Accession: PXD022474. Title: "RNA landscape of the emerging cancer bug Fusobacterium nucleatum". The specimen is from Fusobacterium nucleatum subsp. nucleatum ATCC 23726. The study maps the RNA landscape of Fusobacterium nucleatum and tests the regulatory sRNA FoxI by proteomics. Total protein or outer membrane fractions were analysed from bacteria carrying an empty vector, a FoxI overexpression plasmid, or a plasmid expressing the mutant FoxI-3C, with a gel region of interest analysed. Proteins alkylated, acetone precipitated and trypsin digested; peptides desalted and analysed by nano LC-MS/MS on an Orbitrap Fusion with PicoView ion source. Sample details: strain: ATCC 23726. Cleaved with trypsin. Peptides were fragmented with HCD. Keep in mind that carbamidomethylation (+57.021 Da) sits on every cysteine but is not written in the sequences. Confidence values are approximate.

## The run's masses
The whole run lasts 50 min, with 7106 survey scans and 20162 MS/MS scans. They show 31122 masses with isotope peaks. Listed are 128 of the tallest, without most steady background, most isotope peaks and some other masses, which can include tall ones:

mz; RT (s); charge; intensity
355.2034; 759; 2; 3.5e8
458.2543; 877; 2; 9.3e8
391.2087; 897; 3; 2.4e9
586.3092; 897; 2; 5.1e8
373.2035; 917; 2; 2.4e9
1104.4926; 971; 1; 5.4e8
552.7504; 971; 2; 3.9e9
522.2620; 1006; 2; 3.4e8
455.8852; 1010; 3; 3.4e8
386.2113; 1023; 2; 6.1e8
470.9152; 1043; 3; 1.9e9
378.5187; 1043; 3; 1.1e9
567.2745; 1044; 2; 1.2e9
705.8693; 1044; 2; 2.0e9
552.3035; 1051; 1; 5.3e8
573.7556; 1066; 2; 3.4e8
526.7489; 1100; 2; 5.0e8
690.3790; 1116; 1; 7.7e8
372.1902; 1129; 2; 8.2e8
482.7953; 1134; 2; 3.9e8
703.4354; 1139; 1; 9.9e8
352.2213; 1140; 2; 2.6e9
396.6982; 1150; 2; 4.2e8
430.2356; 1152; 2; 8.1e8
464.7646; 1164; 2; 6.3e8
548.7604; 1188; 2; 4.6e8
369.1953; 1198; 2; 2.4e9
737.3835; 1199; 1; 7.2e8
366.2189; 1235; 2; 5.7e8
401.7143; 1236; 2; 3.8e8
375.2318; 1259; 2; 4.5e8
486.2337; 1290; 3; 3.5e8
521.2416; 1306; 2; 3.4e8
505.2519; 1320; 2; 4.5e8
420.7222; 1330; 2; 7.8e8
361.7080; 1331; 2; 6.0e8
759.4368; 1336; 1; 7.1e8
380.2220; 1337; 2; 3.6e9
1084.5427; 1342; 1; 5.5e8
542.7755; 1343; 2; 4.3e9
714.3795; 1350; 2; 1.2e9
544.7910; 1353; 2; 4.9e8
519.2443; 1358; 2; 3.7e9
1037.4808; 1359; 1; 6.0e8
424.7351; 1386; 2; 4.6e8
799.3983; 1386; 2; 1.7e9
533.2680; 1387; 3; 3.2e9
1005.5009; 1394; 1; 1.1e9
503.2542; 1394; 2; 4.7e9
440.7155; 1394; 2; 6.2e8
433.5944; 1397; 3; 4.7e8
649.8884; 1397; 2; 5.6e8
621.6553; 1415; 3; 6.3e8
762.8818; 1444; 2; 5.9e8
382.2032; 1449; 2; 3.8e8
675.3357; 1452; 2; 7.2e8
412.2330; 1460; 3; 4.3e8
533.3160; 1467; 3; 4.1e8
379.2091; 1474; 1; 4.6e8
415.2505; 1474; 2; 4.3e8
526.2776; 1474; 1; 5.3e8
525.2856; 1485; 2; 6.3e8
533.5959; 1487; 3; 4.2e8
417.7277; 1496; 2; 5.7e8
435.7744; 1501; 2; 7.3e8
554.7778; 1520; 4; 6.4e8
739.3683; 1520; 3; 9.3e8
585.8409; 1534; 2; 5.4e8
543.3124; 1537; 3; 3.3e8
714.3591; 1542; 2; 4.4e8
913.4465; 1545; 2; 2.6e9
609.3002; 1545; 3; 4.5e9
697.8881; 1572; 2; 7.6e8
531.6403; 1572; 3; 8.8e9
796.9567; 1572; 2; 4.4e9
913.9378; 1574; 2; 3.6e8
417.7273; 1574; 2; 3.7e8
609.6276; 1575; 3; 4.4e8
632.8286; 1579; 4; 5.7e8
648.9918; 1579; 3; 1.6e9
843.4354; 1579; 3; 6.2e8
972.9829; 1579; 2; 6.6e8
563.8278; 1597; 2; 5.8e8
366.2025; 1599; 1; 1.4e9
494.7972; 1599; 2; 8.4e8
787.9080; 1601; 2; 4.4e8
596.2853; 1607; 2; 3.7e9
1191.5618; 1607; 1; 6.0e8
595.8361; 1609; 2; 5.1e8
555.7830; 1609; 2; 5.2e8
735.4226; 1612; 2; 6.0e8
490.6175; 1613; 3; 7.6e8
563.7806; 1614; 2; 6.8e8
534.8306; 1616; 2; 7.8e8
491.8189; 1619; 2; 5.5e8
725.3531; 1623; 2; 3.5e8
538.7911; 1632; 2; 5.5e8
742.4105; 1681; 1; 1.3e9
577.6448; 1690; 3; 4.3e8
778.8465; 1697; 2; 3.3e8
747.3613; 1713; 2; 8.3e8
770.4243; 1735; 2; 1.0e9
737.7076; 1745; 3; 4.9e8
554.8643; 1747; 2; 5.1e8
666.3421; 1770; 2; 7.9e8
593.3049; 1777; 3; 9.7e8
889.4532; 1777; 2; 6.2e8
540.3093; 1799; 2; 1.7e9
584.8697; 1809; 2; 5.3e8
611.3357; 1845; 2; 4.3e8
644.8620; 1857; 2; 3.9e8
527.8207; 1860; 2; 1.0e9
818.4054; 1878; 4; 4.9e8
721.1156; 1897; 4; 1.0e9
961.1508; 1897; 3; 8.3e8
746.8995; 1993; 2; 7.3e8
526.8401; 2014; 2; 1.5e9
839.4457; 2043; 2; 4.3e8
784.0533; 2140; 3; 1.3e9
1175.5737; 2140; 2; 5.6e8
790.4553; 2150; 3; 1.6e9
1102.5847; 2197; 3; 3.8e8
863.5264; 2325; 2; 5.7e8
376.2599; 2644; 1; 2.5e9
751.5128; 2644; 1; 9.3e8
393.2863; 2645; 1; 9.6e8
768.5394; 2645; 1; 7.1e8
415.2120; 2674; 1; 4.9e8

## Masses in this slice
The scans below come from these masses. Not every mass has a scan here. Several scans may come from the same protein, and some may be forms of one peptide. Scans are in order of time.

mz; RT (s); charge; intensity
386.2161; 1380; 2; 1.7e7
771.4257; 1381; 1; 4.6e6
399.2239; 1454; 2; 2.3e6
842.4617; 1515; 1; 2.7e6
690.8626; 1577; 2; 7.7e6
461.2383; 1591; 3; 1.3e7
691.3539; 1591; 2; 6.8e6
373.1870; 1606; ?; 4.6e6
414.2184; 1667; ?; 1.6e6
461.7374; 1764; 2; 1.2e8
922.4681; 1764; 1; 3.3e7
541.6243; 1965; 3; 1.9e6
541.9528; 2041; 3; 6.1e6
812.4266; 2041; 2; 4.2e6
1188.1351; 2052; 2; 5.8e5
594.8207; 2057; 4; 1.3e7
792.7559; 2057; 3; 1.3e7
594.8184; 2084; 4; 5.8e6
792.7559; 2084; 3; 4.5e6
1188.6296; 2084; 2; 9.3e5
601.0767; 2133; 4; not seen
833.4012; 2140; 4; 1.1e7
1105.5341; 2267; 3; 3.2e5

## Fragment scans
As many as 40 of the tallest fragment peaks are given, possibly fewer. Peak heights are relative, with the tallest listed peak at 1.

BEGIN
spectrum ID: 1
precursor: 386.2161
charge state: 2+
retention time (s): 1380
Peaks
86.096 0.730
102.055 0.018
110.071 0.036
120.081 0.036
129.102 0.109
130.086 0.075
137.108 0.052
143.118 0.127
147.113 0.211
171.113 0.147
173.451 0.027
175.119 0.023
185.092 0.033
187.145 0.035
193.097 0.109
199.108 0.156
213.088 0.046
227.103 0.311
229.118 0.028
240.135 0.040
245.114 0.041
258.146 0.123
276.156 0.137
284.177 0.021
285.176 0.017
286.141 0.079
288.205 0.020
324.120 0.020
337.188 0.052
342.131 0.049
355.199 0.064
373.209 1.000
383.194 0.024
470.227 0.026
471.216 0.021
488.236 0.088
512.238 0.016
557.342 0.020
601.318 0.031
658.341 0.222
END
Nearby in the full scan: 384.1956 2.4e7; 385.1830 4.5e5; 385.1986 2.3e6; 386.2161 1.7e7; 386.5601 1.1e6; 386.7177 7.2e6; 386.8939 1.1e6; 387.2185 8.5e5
Best match: LGLDPEK - 95%
Source protein: ABC transporter, solute-binding protein (HMPREF0397_0709, D5RBX4)
Fragment ions: 147.113 = y1, 276.156 = y2, 373.209 = y3, 488.236 = y4, 601.318 = y5, 658.341 = y6, 171.113 = b2, 129.102 = y1-H2O, 130.086 = y1-NH3, 258.146 = y2-H2O, 355.199 = y3-H2O, 470.227 = y4-H2O, 143.118 = a2, 185.092 = internal DP-CO, 199.108 = internal PE-CO, 213.088 = internal DP, 227.103 = internal PE, 229.118 = internal LD, 286.141 = internal GLD, 324.120 = internal DPE-H2O, 342.131 = internal DPE, 383.194 = internal GLDP, 86.096 = imm. L/I, 102.055 = imm. E

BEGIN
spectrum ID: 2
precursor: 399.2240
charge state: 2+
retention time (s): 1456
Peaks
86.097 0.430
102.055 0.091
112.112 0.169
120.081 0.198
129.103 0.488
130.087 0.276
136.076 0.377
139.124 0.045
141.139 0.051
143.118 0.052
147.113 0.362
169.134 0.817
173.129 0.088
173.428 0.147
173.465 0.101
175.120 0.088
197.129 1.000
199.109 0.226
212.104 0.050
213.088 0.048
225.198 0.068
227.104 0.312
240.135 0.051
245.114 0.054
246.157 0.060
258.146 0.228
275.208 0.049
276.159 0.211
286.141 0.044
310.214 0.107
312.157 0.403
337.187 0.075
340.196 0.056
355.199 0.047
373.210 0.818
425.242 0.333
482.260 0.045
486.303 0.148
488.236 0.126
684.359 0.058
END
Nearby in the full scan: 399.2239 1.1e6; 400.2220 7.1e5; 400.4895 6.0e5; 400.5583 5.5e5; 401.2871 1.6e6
Against scan 1, the neutral mass is about 26.02 Da heavier. Recurring here: scan 1's y1, y2, y3 and y4. Shifted by that mass: scan 1's b2 to 197.129.
Best match: [+26.0157]-LGLDPEK - 80% / another sequence or form - 20%
Source protein: ABC transporter, solute-binding protein (HMPREF0397_0709, D5RBX4), if the peptide is right
Fragment ions: 147.113 = y1, 276.159 = y2, 373.210 = y3, 488.236 = y4, 197.129 = b2, 310.214 = b3, 425.242 = b4, 129.103 = y1-H2O, 130.087 = y1-NH3, 258.146 = y2-H2O, 355.199 = y3-H2O, 112.112 = a1, 169.134 = a2, 199.109 = internal PE-CO, 213.088 = internal DP, 227.104 = internal PE, 286.141 = internal GLD, 86.097 = imm. L/I, 102.055 = imm. E

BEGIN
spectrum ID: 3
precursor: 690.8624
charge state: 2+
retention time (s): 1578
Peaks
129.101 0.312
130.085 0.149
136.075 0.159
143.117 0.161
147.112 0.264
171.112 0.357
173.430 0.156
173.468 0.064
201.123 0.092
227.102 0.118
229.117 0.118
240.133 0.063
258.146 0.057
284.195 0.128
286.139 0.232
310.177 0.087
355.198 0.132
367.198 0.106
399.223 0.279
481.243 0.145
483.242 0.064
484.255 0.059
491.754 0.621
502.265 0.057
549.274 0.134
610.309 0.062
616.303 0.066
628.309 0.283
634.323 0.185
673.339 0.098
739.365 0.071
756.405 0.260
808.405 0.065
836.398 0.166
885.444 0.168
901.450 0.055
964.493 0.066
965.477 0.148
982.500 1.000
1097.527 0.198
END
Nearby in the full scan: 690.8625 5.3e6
Against scan 1, the neutral mass is about 609.29 Da heavier. Shared peaks include that scan's b2 and y1. Moved by the same mass: that scan's y2 to 885.444 (y7 here), y3 to 982.500 (y8 here), y4 to 1097.527 (y9 here).
Best match: LGLDPEKFNGYK - 99%
Source protein: ABC transporter, solute-binding protein (HMPREF0397_0709, D5RBX4)
Fragment ions: 147.112 = y1, 310.177 = y2, 367.198 = y3, 481.243 = y4, 628.309 = y5, 756.405 = y6, 885.444 = y7, 982.500 = y8, 491.754 = y8++, 1097.527 = y9, 549.274 = y9++, 634.323 = y11++, 171.112 = b2, 284.195 = b3, 399.223 = b4, 129.101 = y1-H2O, 130.085 = y1-NH3, 739.365 = y6-NH3, 964.493 = y8-H2O, 965.477 = y8-NH3, 483.242 = y8-NH3++, 143.117 = a2, 201.123 = internal LD-CO, 227.102 = internal PE, 229.117 = internal LD, 240.133 = internal EK-H2O, 258.146 = internal EK, 286.139 = internal GLD, 355.198 = internal PEK, 502.265 = internal PEKF, 136.075 = imm. Y

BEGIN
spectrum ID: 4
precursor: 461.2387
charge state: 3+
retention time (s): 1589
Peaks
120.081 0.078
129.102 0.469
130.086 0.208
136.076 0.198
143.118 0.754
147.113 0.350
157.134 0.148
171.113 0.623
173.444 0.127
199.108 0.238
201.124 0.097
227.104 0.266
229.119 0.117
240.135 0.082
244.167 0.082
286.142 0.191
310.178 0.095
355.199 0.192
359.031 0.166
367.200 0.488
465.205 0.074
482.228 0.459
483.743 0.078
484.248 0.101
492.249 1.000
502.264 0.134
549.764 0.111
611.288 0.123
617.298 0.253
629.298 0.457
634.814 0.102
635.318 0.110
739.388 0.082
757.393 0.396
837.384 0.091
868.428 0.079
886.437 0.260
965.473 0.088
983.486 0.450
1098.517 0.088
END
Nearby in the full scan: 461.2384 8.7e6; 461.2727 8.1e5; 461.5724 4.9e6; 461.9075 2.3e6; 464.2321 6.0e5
Compared with scan 3, this peptide measures about 0.98 Da heavier. Shared peaks include scan 3's b2, y1, y2 and y3. Shifted by that mass: that scan's y4 to 482.228, y5 to 629.298, y6 to 757.393, y7 to 886.437, y8 to 983.486.
Best match: LGLDPEKFN[+0.9840]GYK - 99%
Source protein: ABC transporter, solute-binding protein (HMPREF0397_0709, D5RBX4)
Fragment ions: 147.113 = y1, 310.178 = y2, 367.200 = y3, 482.228 = y4, 629.298 = y5, 757.393 = y6, 886.437 = y7, 983.486 = y8, 492.249 = y8++, 1098.517 = y9, 549.764 = y9++, 634.814 = y11++, 171.113 = b2, 129.102 = y1-H2O, 130.086 = y1-NH3, 465.205 = y4-NH3, 868.428 = y7-H2O, 965.473 = y8-H2O, 143.118 = a2, 199.108 = internal PE-CO, 201.124 = internal LD-CO, 227.104 = internal PE, 229.119 = internal LD, 286.142 = internal GLD, 355.199 = internal PEK, 617.298 = internal PEKFN[+0.9840], 120.081 = imm. F, 136.076 = imm. Y, 635.318 = y11++ isotope

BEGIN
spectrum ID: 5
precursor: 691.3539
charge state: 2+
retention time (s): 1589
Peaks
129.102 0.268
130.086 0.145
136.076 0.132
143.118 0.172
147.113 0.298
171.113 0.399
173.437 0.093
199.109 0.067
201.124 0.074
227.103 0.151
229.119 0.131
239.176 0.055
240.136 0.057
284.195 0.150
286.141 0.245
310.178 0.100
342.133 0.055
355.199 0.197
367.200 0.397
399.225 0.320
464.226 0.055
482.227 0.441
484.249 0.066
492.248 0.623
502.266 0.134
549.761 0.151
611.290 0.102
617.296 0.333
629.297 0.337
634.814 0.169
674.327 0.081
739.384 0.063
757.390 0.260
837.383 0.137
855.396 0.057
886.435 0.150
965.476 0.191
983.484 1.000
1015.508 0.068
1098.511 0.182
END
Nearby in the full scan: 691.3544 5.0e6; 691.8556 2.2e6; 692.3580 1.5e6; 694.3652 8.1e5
Same neutral mass as scan 4, at another charge and at about the same time. Shared peaks include scan 4's y5, y6, y7, y8, y8++, y9, y9++ and y11++.
Best match: LGLDPEKFN[+0.9840]GYK - 99%
Source protein: ABC transporter, solute-binding protein (HMPREF0397_0709, D5RBX4)
Fragment ions: 147.113 = y1, 310.178 = y2, 367.200 = y3, 482.227 = y4, 629.297 = y5, 757.390 = y6, 886.435 = y7, 983.484 = y8, 492.248 = y8++, 1098.511 = y9, 549.761 = y9++, 634.814 = y11++, 171.113 = b2, 284.195 = b3, 399.225 = b4, 1015.508 = b9, 129.102 = y1-H2O, 130.086 = y1-NH3, 965.476 = y8-H2O, 143.118 = a2, 199.109 = internal PE-CO, 201.124 = internal LD-CO, 227.103 = internal PE, 229.119 = internal LD, 286.141 = internal GLD, 342.133 = internal DPE, 355.199 = internal PEK, 502.266 = internal PEKF, 617.296 = internal PEKFN[+0.9840], 136.076 = imm. Y

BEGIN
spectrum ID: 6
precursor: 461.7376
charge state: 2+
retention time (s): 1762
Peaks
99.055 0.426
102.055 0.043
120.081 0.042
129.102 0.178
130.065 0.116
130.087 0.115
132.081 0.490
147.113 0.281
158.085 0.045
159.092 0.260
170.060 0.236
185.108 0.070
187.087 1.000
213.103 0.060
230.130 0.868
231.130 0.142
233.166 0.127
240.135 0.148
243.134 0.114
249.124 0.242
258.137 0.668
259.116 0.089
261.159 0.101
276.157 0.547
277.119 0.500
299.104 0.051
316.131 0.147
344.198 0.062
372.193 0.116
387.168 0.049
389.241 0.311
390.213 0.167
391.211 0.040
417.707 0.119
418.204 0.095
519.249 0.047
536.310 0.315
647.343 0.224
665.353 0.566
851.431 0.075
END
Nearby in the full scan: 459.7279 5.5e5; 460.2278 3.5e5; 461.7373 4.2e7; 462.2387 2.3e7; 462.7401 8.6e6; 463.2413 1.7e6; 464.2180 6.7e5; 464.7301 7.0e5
Best match: AWEFIEK - 99%
Source protein: ABC transporter, solute-binding protein (HMPREF0397_0709, D5RBX4)
Fragment ions: 147.113 = y1, 276.157 = y2, 389.241 = y3, 536.310 = y4, 665.353 = y5, 851.431 = y6, 387.168 = b3, 129.102 = y1-H2O, 130.087 = y1-NH3, 647.343 = y5-H2O, 417.707 = y6-NH3++, 230.130 = a2, 233.166 = internal FI-CO, 243.134 = internal IE, 249.124 = internal EF-CO, 261.159 = internal FI, 277.119 = internal EF, 316.131 = internal WE, 519.249 = internal EFIE, 102.055 = imm. E, 120.081 = imm. F, 159.092 = imm. W

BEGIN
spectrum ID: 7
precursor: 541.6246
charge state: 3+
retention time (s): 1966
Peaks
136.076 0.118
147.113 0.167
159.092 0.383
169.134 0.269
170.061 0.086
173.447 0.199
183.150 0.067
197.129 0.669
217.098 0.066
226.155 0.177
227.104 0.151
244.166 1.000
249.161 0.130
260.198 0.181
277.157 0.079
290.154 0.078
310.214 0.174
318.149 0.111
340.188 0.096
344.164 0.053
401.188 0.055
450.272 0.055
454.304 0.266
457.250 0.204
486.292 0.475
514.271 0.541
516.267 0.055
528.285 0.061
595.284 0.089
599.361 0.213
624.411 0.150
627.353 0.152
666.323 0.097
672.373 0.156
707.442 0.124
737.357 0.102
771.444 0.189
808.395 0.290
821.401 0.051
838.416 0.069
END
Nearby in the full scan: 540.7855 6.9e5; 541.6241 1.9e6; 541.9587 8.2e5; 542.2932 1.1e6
Best match: FNGYKDLLWPELK - 90%
Source protein: ABC transporter, solute-binding protein (HMPREF0397_0709, D5RBX4)
Fragment ions: 147.113 = y1, 260.198 = y2, 486.292 = y4, 672.373 = y5, 838.416 = b7, 340.188 = internal PEL, 528.285 = internal DLLW, 136.076 = imm. Y, 159.092 = imm. W

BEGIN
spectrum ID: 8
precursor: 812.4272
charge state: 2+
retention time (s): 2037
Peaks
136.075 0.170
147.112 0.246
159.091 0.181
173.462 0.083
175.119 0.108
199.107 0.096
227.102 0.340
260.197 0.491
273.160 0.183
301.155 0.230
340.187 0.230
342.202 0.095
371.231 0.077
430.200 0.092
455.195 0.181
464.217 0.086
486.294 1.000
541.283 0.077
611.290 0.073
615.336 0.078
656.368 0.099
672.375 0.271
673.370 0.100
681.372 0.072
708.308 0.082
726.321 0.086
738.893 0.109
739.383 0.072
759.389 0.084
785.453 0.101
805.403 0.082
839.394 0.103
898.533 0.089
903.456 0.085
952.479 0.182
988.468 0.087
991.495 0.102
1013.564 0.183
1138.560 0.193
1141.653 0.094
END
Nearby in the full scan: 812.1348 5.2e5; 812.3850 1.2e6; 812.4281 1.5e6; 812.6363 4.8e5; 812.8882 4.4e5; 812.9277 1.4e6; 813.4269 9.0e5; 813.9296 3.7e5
Against scan 7, this peptide measures about 0.99 Da heavier. Shared peaks include that scan's y1, y2, y4 and y5. Shifted by that mass: scan 7's b7 to 839.394.
Best match: FN[+0.9840]GYKDLLWPELK - 99%
Source protein: ABC transporter, solute-binding protein (HMPREF0397_0709, D5RBX4)
Fragment ions: 147.112 = y1, 260.197 = y2, 486.294 = y4, 672.375 = y5, 785.453 = y6, 898.533 = y7, 1013.564 = y8, 1141.653 = y9, 681.372 = y11++, 738.893 = y12++, 611.290 = b5, 726.321 = b6, 839.394 = b7, 952.479 = b8, 1138.560 = b9, 739.383 = b12++, 371.231 = y3-H2O, 708.308 = b6-H2O, 199.107 = internal PE-CO, 227.102 = internal PE, 340.187 = internal PEL, 342.202 = internal DLL, 464.217 = internal N[+0.9840]GYK, 136.075 = imm. Y, 159.091 = imm. W

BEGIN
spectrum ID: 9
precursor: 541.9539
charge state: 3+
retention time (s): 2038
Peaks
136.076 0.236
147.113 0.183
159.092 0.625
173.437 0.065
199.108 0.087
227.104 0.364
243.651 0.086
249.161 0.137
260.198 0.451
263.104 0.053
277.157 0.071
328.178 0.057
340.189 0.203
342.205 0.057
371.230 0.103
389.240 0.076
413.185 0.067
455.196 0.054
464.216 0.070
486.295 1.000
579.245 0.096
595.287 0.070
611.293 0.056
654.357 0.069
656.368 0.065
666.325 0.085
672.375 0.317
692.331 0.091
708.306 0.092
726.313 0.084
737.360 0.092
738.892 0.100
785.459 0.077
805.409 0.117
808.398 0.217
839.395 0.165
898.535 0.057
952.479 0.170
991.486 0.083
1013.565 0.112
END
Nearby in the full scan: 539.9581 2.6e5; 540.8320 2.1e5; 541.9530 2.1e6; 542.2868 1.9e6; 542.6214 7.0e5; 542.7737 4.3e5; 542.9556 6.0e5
The same neutral mass as scan 8, at another charge and at about the same time. The peaks in common include scan 8's y1, y2, y4, y5, y6, y7, y8 and y12++.
Best match: FN[+0.9840]GYKDLLWPELK - 99%
Source protein: ABC transporter, solute-binding protein (HMPREF0397_0709, D5RBX4)
Fragment ions: 147.113 = y1, 260.198 = y2, 389.240 = y3, 486.295 = y4, 243.651 = y4++, 672.375 = y5, 785.459 = y6, 898.535 = y7, 1013.565 = y8, 738.892 = y12++, 263.104 = b2, 726.313 = b6, 839.395 = b7, 952.479 = b8, 371.230 = y3-H2O, 654.357 = y5-H2O, 328.178 = y5-NH3++, 708.306 = b6-H2O, 199.108 = internal PE-CO, 227.104 = internal PE, 340.189 = internal PEL, 342.205 = internal DLL, 413.185 = internal WPE, 464.216 = internal N[+0.9840]GYK, 136.076 = imm. Y, 159.092 = imm. W

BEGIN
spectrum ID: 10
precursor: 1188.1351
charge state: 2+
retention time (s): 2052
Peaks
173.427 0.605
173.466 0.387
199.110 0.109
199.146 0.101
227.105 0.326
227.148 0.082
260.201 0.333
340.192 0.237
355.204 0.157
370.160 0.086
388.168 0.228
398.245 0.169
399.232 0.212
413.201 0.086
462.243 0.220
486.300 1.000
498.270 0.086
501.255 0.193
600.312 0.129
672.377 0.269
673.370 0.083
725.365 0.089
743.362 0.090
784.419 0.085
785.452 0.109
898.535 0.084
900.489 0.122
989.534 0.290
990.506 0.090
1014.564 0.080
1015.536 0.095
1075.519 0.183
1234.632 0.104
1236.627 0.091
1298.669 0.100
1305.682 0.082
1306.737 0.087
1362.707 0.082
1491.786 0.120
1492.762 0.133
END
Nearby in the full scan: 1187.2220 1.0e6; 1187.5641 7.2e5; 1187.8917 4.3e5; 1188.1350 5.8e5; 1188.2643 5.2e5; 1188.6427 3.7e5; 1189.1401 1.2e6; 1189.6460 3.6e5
Against scan 7, this peptide measures about 752.40 Da heavier. Shared peaks include scan 7's y2, y4 and y5.
Best match: LGLDPEKFNGYKDLLWPELK - 90%
Source protein: ABC transporter, solute-binding protein (HMPREF0397_0709, D5RBX4)
Fragment ions: 260.201 = y2, 486.300 = y4, 672.377 = y5, 785.452 = y6, 898.535 = y7, 399.232 = b4, 900.489 = b8, 1234.632 = b11, 1362.707 = b12, 340.192 = internal PEL

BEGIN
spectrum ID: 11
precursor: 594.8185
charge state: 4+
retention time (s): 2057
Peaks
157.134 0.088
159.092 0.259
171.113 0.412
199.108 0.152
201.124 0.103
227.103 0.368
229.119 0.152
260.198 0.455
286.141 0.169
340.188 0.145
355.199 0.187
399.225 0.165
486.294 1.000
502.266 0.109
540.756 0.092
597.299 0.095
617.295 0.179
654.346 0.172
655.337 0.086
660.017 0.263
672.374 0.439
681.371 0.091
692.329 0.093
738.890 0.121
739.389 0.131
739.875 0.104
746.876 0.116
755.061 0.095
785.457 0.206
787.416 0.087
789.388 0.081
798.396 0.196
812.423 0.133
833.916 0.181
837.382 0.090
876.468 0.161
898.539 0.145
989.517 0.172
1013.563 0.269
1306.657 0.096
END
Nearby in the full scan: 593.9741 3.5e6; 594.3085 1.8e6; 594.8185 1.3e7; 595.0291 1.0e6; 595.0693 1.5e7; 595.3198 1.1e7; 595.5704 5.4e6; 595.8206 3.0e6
Compared with scan 10, the neutral mass is about 0.99 Da heavier. The peaks in common include that scan's b4, y2, y4, y5, y6 and y7.
Best match: LGLDPEKFN[+0.9840]GYKDLLWPELK - 98%
Source protein: ABC transporter, solute-binding protein (HMPREF0397_0709, D5RBX4)
Fragment ions: 260.198 = y2, 486.294 = y4, 672.374 = y5, 785.457 = y6, 898.539 = y7, 1013.563 = y8, 681.371 = y11++, 738.890 = y12++, 812.423 = y13++, 876.468 = y14++, 989.517 = y16++, 660.017 = y16+++, 755.061 = y19+++, 171.113 = b2, 399.225 = b4, 739.875 = b13++, 655.337 = y5-NH3, 199.108 = internal PE-CO, 201.124 = internal LD-CO, 227.103 = internal PE, 229.119 = internal LD, 286.141 = internal GLD, 340.188 = internal PEL, 355.199 = internal PEK, 502.266 = internal PEKF, 617.295 = internal PEKFN[+0.9840], 159.092 = imm. W, 739.389 = y12++ isotope

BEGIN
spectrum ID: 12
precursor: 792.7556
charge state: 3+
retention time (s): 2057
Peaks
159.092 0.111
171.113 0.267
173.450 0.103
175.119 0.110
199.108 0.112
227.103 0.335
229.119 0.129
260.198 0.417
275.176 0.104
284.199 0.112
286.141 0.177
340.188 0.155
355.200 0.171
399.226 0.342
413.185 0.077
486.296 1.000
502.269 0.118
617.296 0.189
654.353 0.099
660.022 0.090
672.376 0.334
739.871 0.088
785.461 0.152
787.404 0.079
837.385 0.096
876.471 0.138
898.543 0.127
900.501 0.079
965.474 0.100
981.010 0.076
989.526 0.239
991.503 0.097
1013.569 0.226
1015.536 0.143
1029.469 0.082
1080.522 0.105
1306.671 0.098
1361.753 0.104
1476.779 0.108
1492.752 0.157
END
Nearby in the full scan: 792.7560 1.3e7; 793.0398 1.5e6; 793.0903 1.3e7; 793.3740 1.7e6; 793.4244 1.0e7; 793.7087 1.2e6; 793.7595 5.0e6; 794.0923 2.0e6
The same neutral mass as scan 11, at another charge and at about the same time. The peaks in common include scan 11's y2, y4, y5, y6, y7, y8, y14++ and y16++.
Best match: LGLDPEKFN[+0.9840]GYKDLLWPELK - 98%
Source protein: ABC transporter, solute-binding protein (HMPREF0397_0709, D5RBX4)
Fragment ions: 260.198 = y2, 486.296 = y4, 672.376 = y5, 785.461 = y6, 898.543 = y7, 1013.569 = y8, 1361.753 = y11, 1476.779 = y12, 876.471 = y14++, 989.526 = y16++, 171.113 = b2, 284.199 = b3, 399.226 = b4, 739.871 = b13++, 981.010 = y16-NH3++, 787.404 = b14-H2O++, 199.108 = internal PE-CO, 227.103 = internal PE, 229.119 = internal LD, 286.141 = internal GLD, 340.188 = internal PEL, 355.200 = internal PEK, 413.185 = internal WPE, 502.269 = internal PEKF, 617.296 = internal PEKFN[+0.9840], 159.092 = imm. W

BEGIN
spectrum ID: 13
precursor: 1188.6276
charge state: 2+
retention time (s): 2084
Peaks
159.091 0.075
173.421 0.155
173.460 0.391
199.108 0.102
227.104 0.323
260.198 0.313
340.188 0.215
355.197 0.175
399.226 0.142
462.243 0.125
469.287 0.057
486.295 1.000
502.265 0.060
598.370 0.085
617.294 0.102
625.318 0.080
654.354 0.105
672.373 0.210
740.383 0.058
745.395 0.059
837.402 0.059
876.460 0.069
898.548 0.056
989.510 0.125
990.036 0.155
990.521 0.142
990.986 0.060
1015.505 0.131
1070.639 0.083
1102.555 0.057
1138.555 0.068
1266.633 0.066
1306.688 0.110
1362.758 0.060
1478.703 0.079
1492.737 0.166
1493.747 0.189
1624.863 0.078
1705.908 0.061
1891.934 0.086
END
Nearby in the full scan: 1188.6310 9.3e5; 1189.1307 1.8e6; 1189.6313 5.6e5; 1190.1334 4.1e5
The same neutral mass as scan 11, in a different charge state and at about the same time. The peaks in common include scan 11's b4, y2, y4, y5, y7, y14++ and y16++.
Best match: LGLDPEKFN[+0.9840]GYKDLLWPELK - 85% / another sequence or form - 15%
Source protein: ABC transporter, solute-binding protein (HMPREF0397_0709, D5RBX4)
Fragment ions: 260.198 = y2, 486.295 = y4, 672.373 = y5, 898.548 = y7, 876.460 = y14++, 989.510 = y16++, 399.226 = b4, 625.318 = b6, 1015.505 = b9, 1478.703 = b13, 654.354 = y5-H2O, 199.108 = internal PE-CO, 227.104 = internal PE, 340.188 = internal PEL, 355.197 = internal PEK, 502.265 = internal PEKF, 617.294 = internal PEKFN[+0.9840], 159.091 = imm. W

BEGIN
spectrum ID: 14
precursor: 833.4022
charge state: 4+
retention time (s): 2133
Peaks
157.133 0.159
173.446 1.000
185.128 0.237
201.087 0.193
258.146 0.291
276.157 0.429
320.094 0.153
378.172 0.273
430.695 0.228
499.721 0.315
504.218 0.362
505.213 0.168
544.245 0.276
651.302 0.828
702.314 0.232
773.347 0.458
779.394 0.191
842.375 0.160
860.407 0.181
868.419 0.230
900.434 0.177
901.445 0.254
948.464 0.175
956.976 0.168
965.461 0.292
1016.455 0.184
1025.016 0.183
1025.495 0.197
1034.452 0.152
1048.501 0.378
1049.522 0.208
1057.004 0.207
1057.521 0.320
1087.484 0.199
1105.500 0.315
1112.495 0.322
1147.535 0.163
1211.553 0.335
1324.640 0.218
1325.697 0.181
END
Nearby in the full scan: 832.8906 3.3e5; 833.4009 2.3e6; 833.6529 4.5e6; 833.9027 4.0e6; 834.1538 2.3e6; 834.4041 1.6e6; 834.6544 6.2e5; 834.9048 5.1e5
Best match: IAM[+15.9949]GDPTASSSAIAELTNMLLVM[+31.9898]GEKPYDEK - 25% / IAM[+15.9949]GDPTASSSAIAELTNM[+31.9898]LLVMGEKPYDEK - 10% / another sequence or form - 65%
These differ only in where the modification sits.
Source protein: ABC transporter, solute-binding protein (HMPREF0397_0709, D5RBX4), if the peptide is right
Fragment ions (first sequence): 276.157 = y2, 651.302 = y5, 779.394 = y6, 965.461 = y8, 900.434 = y15++, 956.976 = y16++, 1057.004 = y18++, 185.128 = b2, 504.218 = b5, 702.314 = b7, 773.347 = b8, 1034.452 = b11, 1105.500 = b12, 258.146 = y2-H2O, 948.464 = y16-NH3++, 1048.501 = y18-NH3++, 842.375 = b9-H2O, 1016.455 = b11-H2O, 1087.484 = b12-H2O, 157.133 = a2, 201.087 = internal AE, 320.094 = internal M[+15.9949]GD

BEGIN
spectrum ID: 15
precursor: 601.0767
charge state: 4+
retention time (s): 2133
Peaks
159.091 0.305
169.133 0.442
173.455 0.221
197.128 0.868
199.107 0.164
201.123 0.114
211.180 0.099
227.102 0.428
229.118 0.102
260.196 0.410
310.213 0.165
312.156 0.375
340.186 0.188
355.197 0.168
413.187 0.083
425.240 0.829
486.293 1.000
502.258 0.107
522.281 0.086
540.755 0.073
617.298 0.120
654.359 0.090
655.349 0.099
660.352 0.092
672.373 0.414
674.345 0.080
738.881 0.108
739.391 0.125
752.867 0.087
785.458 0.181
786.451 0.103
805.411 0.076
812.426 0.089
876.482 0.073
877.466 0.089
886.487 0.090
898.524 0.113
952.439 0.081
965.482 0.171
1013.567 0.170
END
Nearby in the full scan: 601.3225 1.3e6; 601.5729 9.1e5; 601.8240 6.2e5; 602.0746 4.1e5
Best match: [+26.0157]-LGLDPEKFNGYKDLLWPELK - 40% / another sequence or form - 60%
Source protein: ABC transporter, solute-binding protein (HMPREF0397_0709, D5RBX4), if the peptide is right
Fragment ions: 260.196 = y2, 486.293 = y4, 672.373 = y5, 785.458 = y6, 1013.567 = y8, 197.128 = b2, 310.213 = b3, 425.240 = b4, 654.359 = y5-H2O, 655.349 = y5-NH3, 169.133 = a2, 199.107 = internal PE-CO, 201.123 = internal LD-CO, 227.102 = internal PE, 229.118 = internal LD, 340.186 = internal PEL, 355.197 = internal PEK, 159.091 = imm. W

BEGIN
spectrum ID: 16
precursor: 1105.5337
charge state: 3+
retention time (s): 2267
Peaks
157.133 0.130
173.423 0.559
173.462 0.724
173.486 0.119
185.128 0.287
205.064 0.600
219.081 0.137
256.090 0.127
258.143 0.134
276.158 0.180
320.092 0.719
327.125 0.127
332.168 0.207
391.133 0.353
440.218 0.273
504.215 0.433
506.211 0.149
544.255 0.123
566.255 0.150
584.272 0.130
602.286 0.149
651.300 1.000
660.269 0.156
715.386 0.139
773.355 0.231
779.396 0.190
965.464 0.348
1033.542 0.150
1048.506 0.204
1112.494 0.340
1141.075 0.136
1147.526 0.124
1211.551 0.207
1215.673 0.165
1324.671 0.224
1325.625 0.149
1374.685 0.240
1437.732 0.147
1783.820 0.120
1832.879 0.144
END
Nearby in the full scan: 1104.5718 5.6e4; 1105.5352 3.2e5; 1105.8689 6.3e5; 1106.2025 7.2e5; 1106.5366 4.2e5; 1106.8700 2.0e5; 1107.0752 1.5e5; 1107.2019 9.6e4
Best match: IAM[+15.9949]GDPTASSSAIAELTNMLLVM[+15.9949]GEKPYDEK - 90%
Source protein: ABC transporter, solute-binding protein (HMPREF0397_0709, D5RBX4)
Fragment ions: 276.158 = y2, 651.300 = y5, 779.396 = y6, 965.464 = y8, 1112.494 = y9, 1211.551 = y10, 1324.671 = y11, 1437.732 = y12, 1141.075 = y20++, 185.128 = b2, 332.168 = b3, 504.215 = b5, 773.355 = b8, 258.143 = y2-H2O, 440.218 = b5-CH4SO, 157.133 = a2, 205.064 = internal M[+15.9949]G, 219.081 = internal AM[+15.9949], 320.092 = internal M[+15.9949]GD, 391.133 = internal AM[+15.9949]GD

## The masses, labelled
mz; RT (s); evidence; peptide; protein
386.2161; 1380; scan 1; LGLDPEK; ABC transporter, solute-binding protein (D5RBX4)
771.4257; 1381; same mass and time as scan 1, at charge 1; LGLDPEK; ABC transporter, solute-binding protein (D5RBX4)
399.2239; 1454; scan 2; [+26.0157]-LGLDPEK (uncertain); ABC transporter, solute-binding protein (D5RBX4), if the peptide is right
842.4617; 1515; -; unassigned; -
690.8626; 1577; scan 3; LGLDPEKFNGYK; ABC transporter, solute-binding protein (D5RBX4)
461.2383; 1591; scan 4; LGLDPEKFN[+0.9840]GYK; ABC transporter, solute-binding protein (D5RBX4)
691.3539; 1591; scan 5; LGLDPEKFN[+0.9840]GYK; ABC transporter, solute-binding protein (D5RBX4)
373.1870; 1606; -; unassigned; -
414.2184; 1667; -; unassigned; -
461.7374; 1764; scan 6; AWEFIEK; ABC transporter, solute-binding protein (D5RBX4)
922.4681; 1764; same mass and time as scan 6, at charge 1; AWEFIEK; ABC transporter, solute-binding protein (D5RBX4)
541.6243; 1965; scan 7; FNGYKDLLWPELK; ABC transporter, solute-binding protein (D5RBX4)
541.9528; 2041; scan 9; FN[+0.9840]GYKDLLWPELK; ABC transporter, solute-binding protein (D5RBX4)
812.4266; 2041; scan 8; FN[+0.9840]GYKDLLWPELK; ABC transporter, solute-binding protein (D5RBX4)
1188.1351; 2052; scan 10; LGLDPEKFNGYKDLLWPELK; ABC transporter, solute-binding protein (D5RBX4)
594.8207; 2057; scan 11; LGLDPEKFN[+0.9840]GYKDLLWPELK; ABC transporter, solute-binding protein (D5RBX4)
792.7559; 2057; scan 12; LGLDPEKFN[+0.9840]GYKDLLWPELK; ABC transporter, solute-binding protein (D5RBX4)
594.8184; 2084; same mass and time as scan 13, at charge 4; LGLDPEKFN[+0.9840]GYKDLLWPELK; ABC transporter, solute-binding protein (D5RBX4)
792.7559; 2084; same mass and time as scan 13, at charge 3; LGLDPEKFN[+0.9840]GYKDLLWPELK; ABC transporter, solute-binding protein (D5RBX4)
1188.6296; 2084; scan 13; LGLDPEKFN[+0.9840]GYKDLLWPELK; ABC transporter, solute-binding protein (D5RBX4)
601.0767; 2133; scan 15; [+26.0157]-LGLDPEKFNGYKDLLWPELK (only a guess); ABC transporter, solute-binding protein (D5RBX4), if the peptide is right
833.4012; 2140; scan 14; IAM[+15.9949]GDPTASSSAIAELTNMLLVM[+31.9898]GEKPYDEK (only a guess); ABC transporter, solute-binding protein (D5RBX4), if the peptide is right
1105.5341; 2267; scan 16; IAM[+15.9949]GDPTASSSAIAELTNMLLVM[+15.9949]GEKPYDEK; ABC transporter, solute-binding protein (D5RBX4)

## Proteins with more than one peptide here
- Scans 1, 3, 4, 5, 6, 7, 8, 9, 10, 11, 12, 13 and 16: 6 peptides of ABC transporter, solute-binding protein (HMPREF0397_0709, D5RBX4). These scans cover residues 151-170 and 173-210 of its 352 residues. Scans 2, 14 and 15 may belong here too.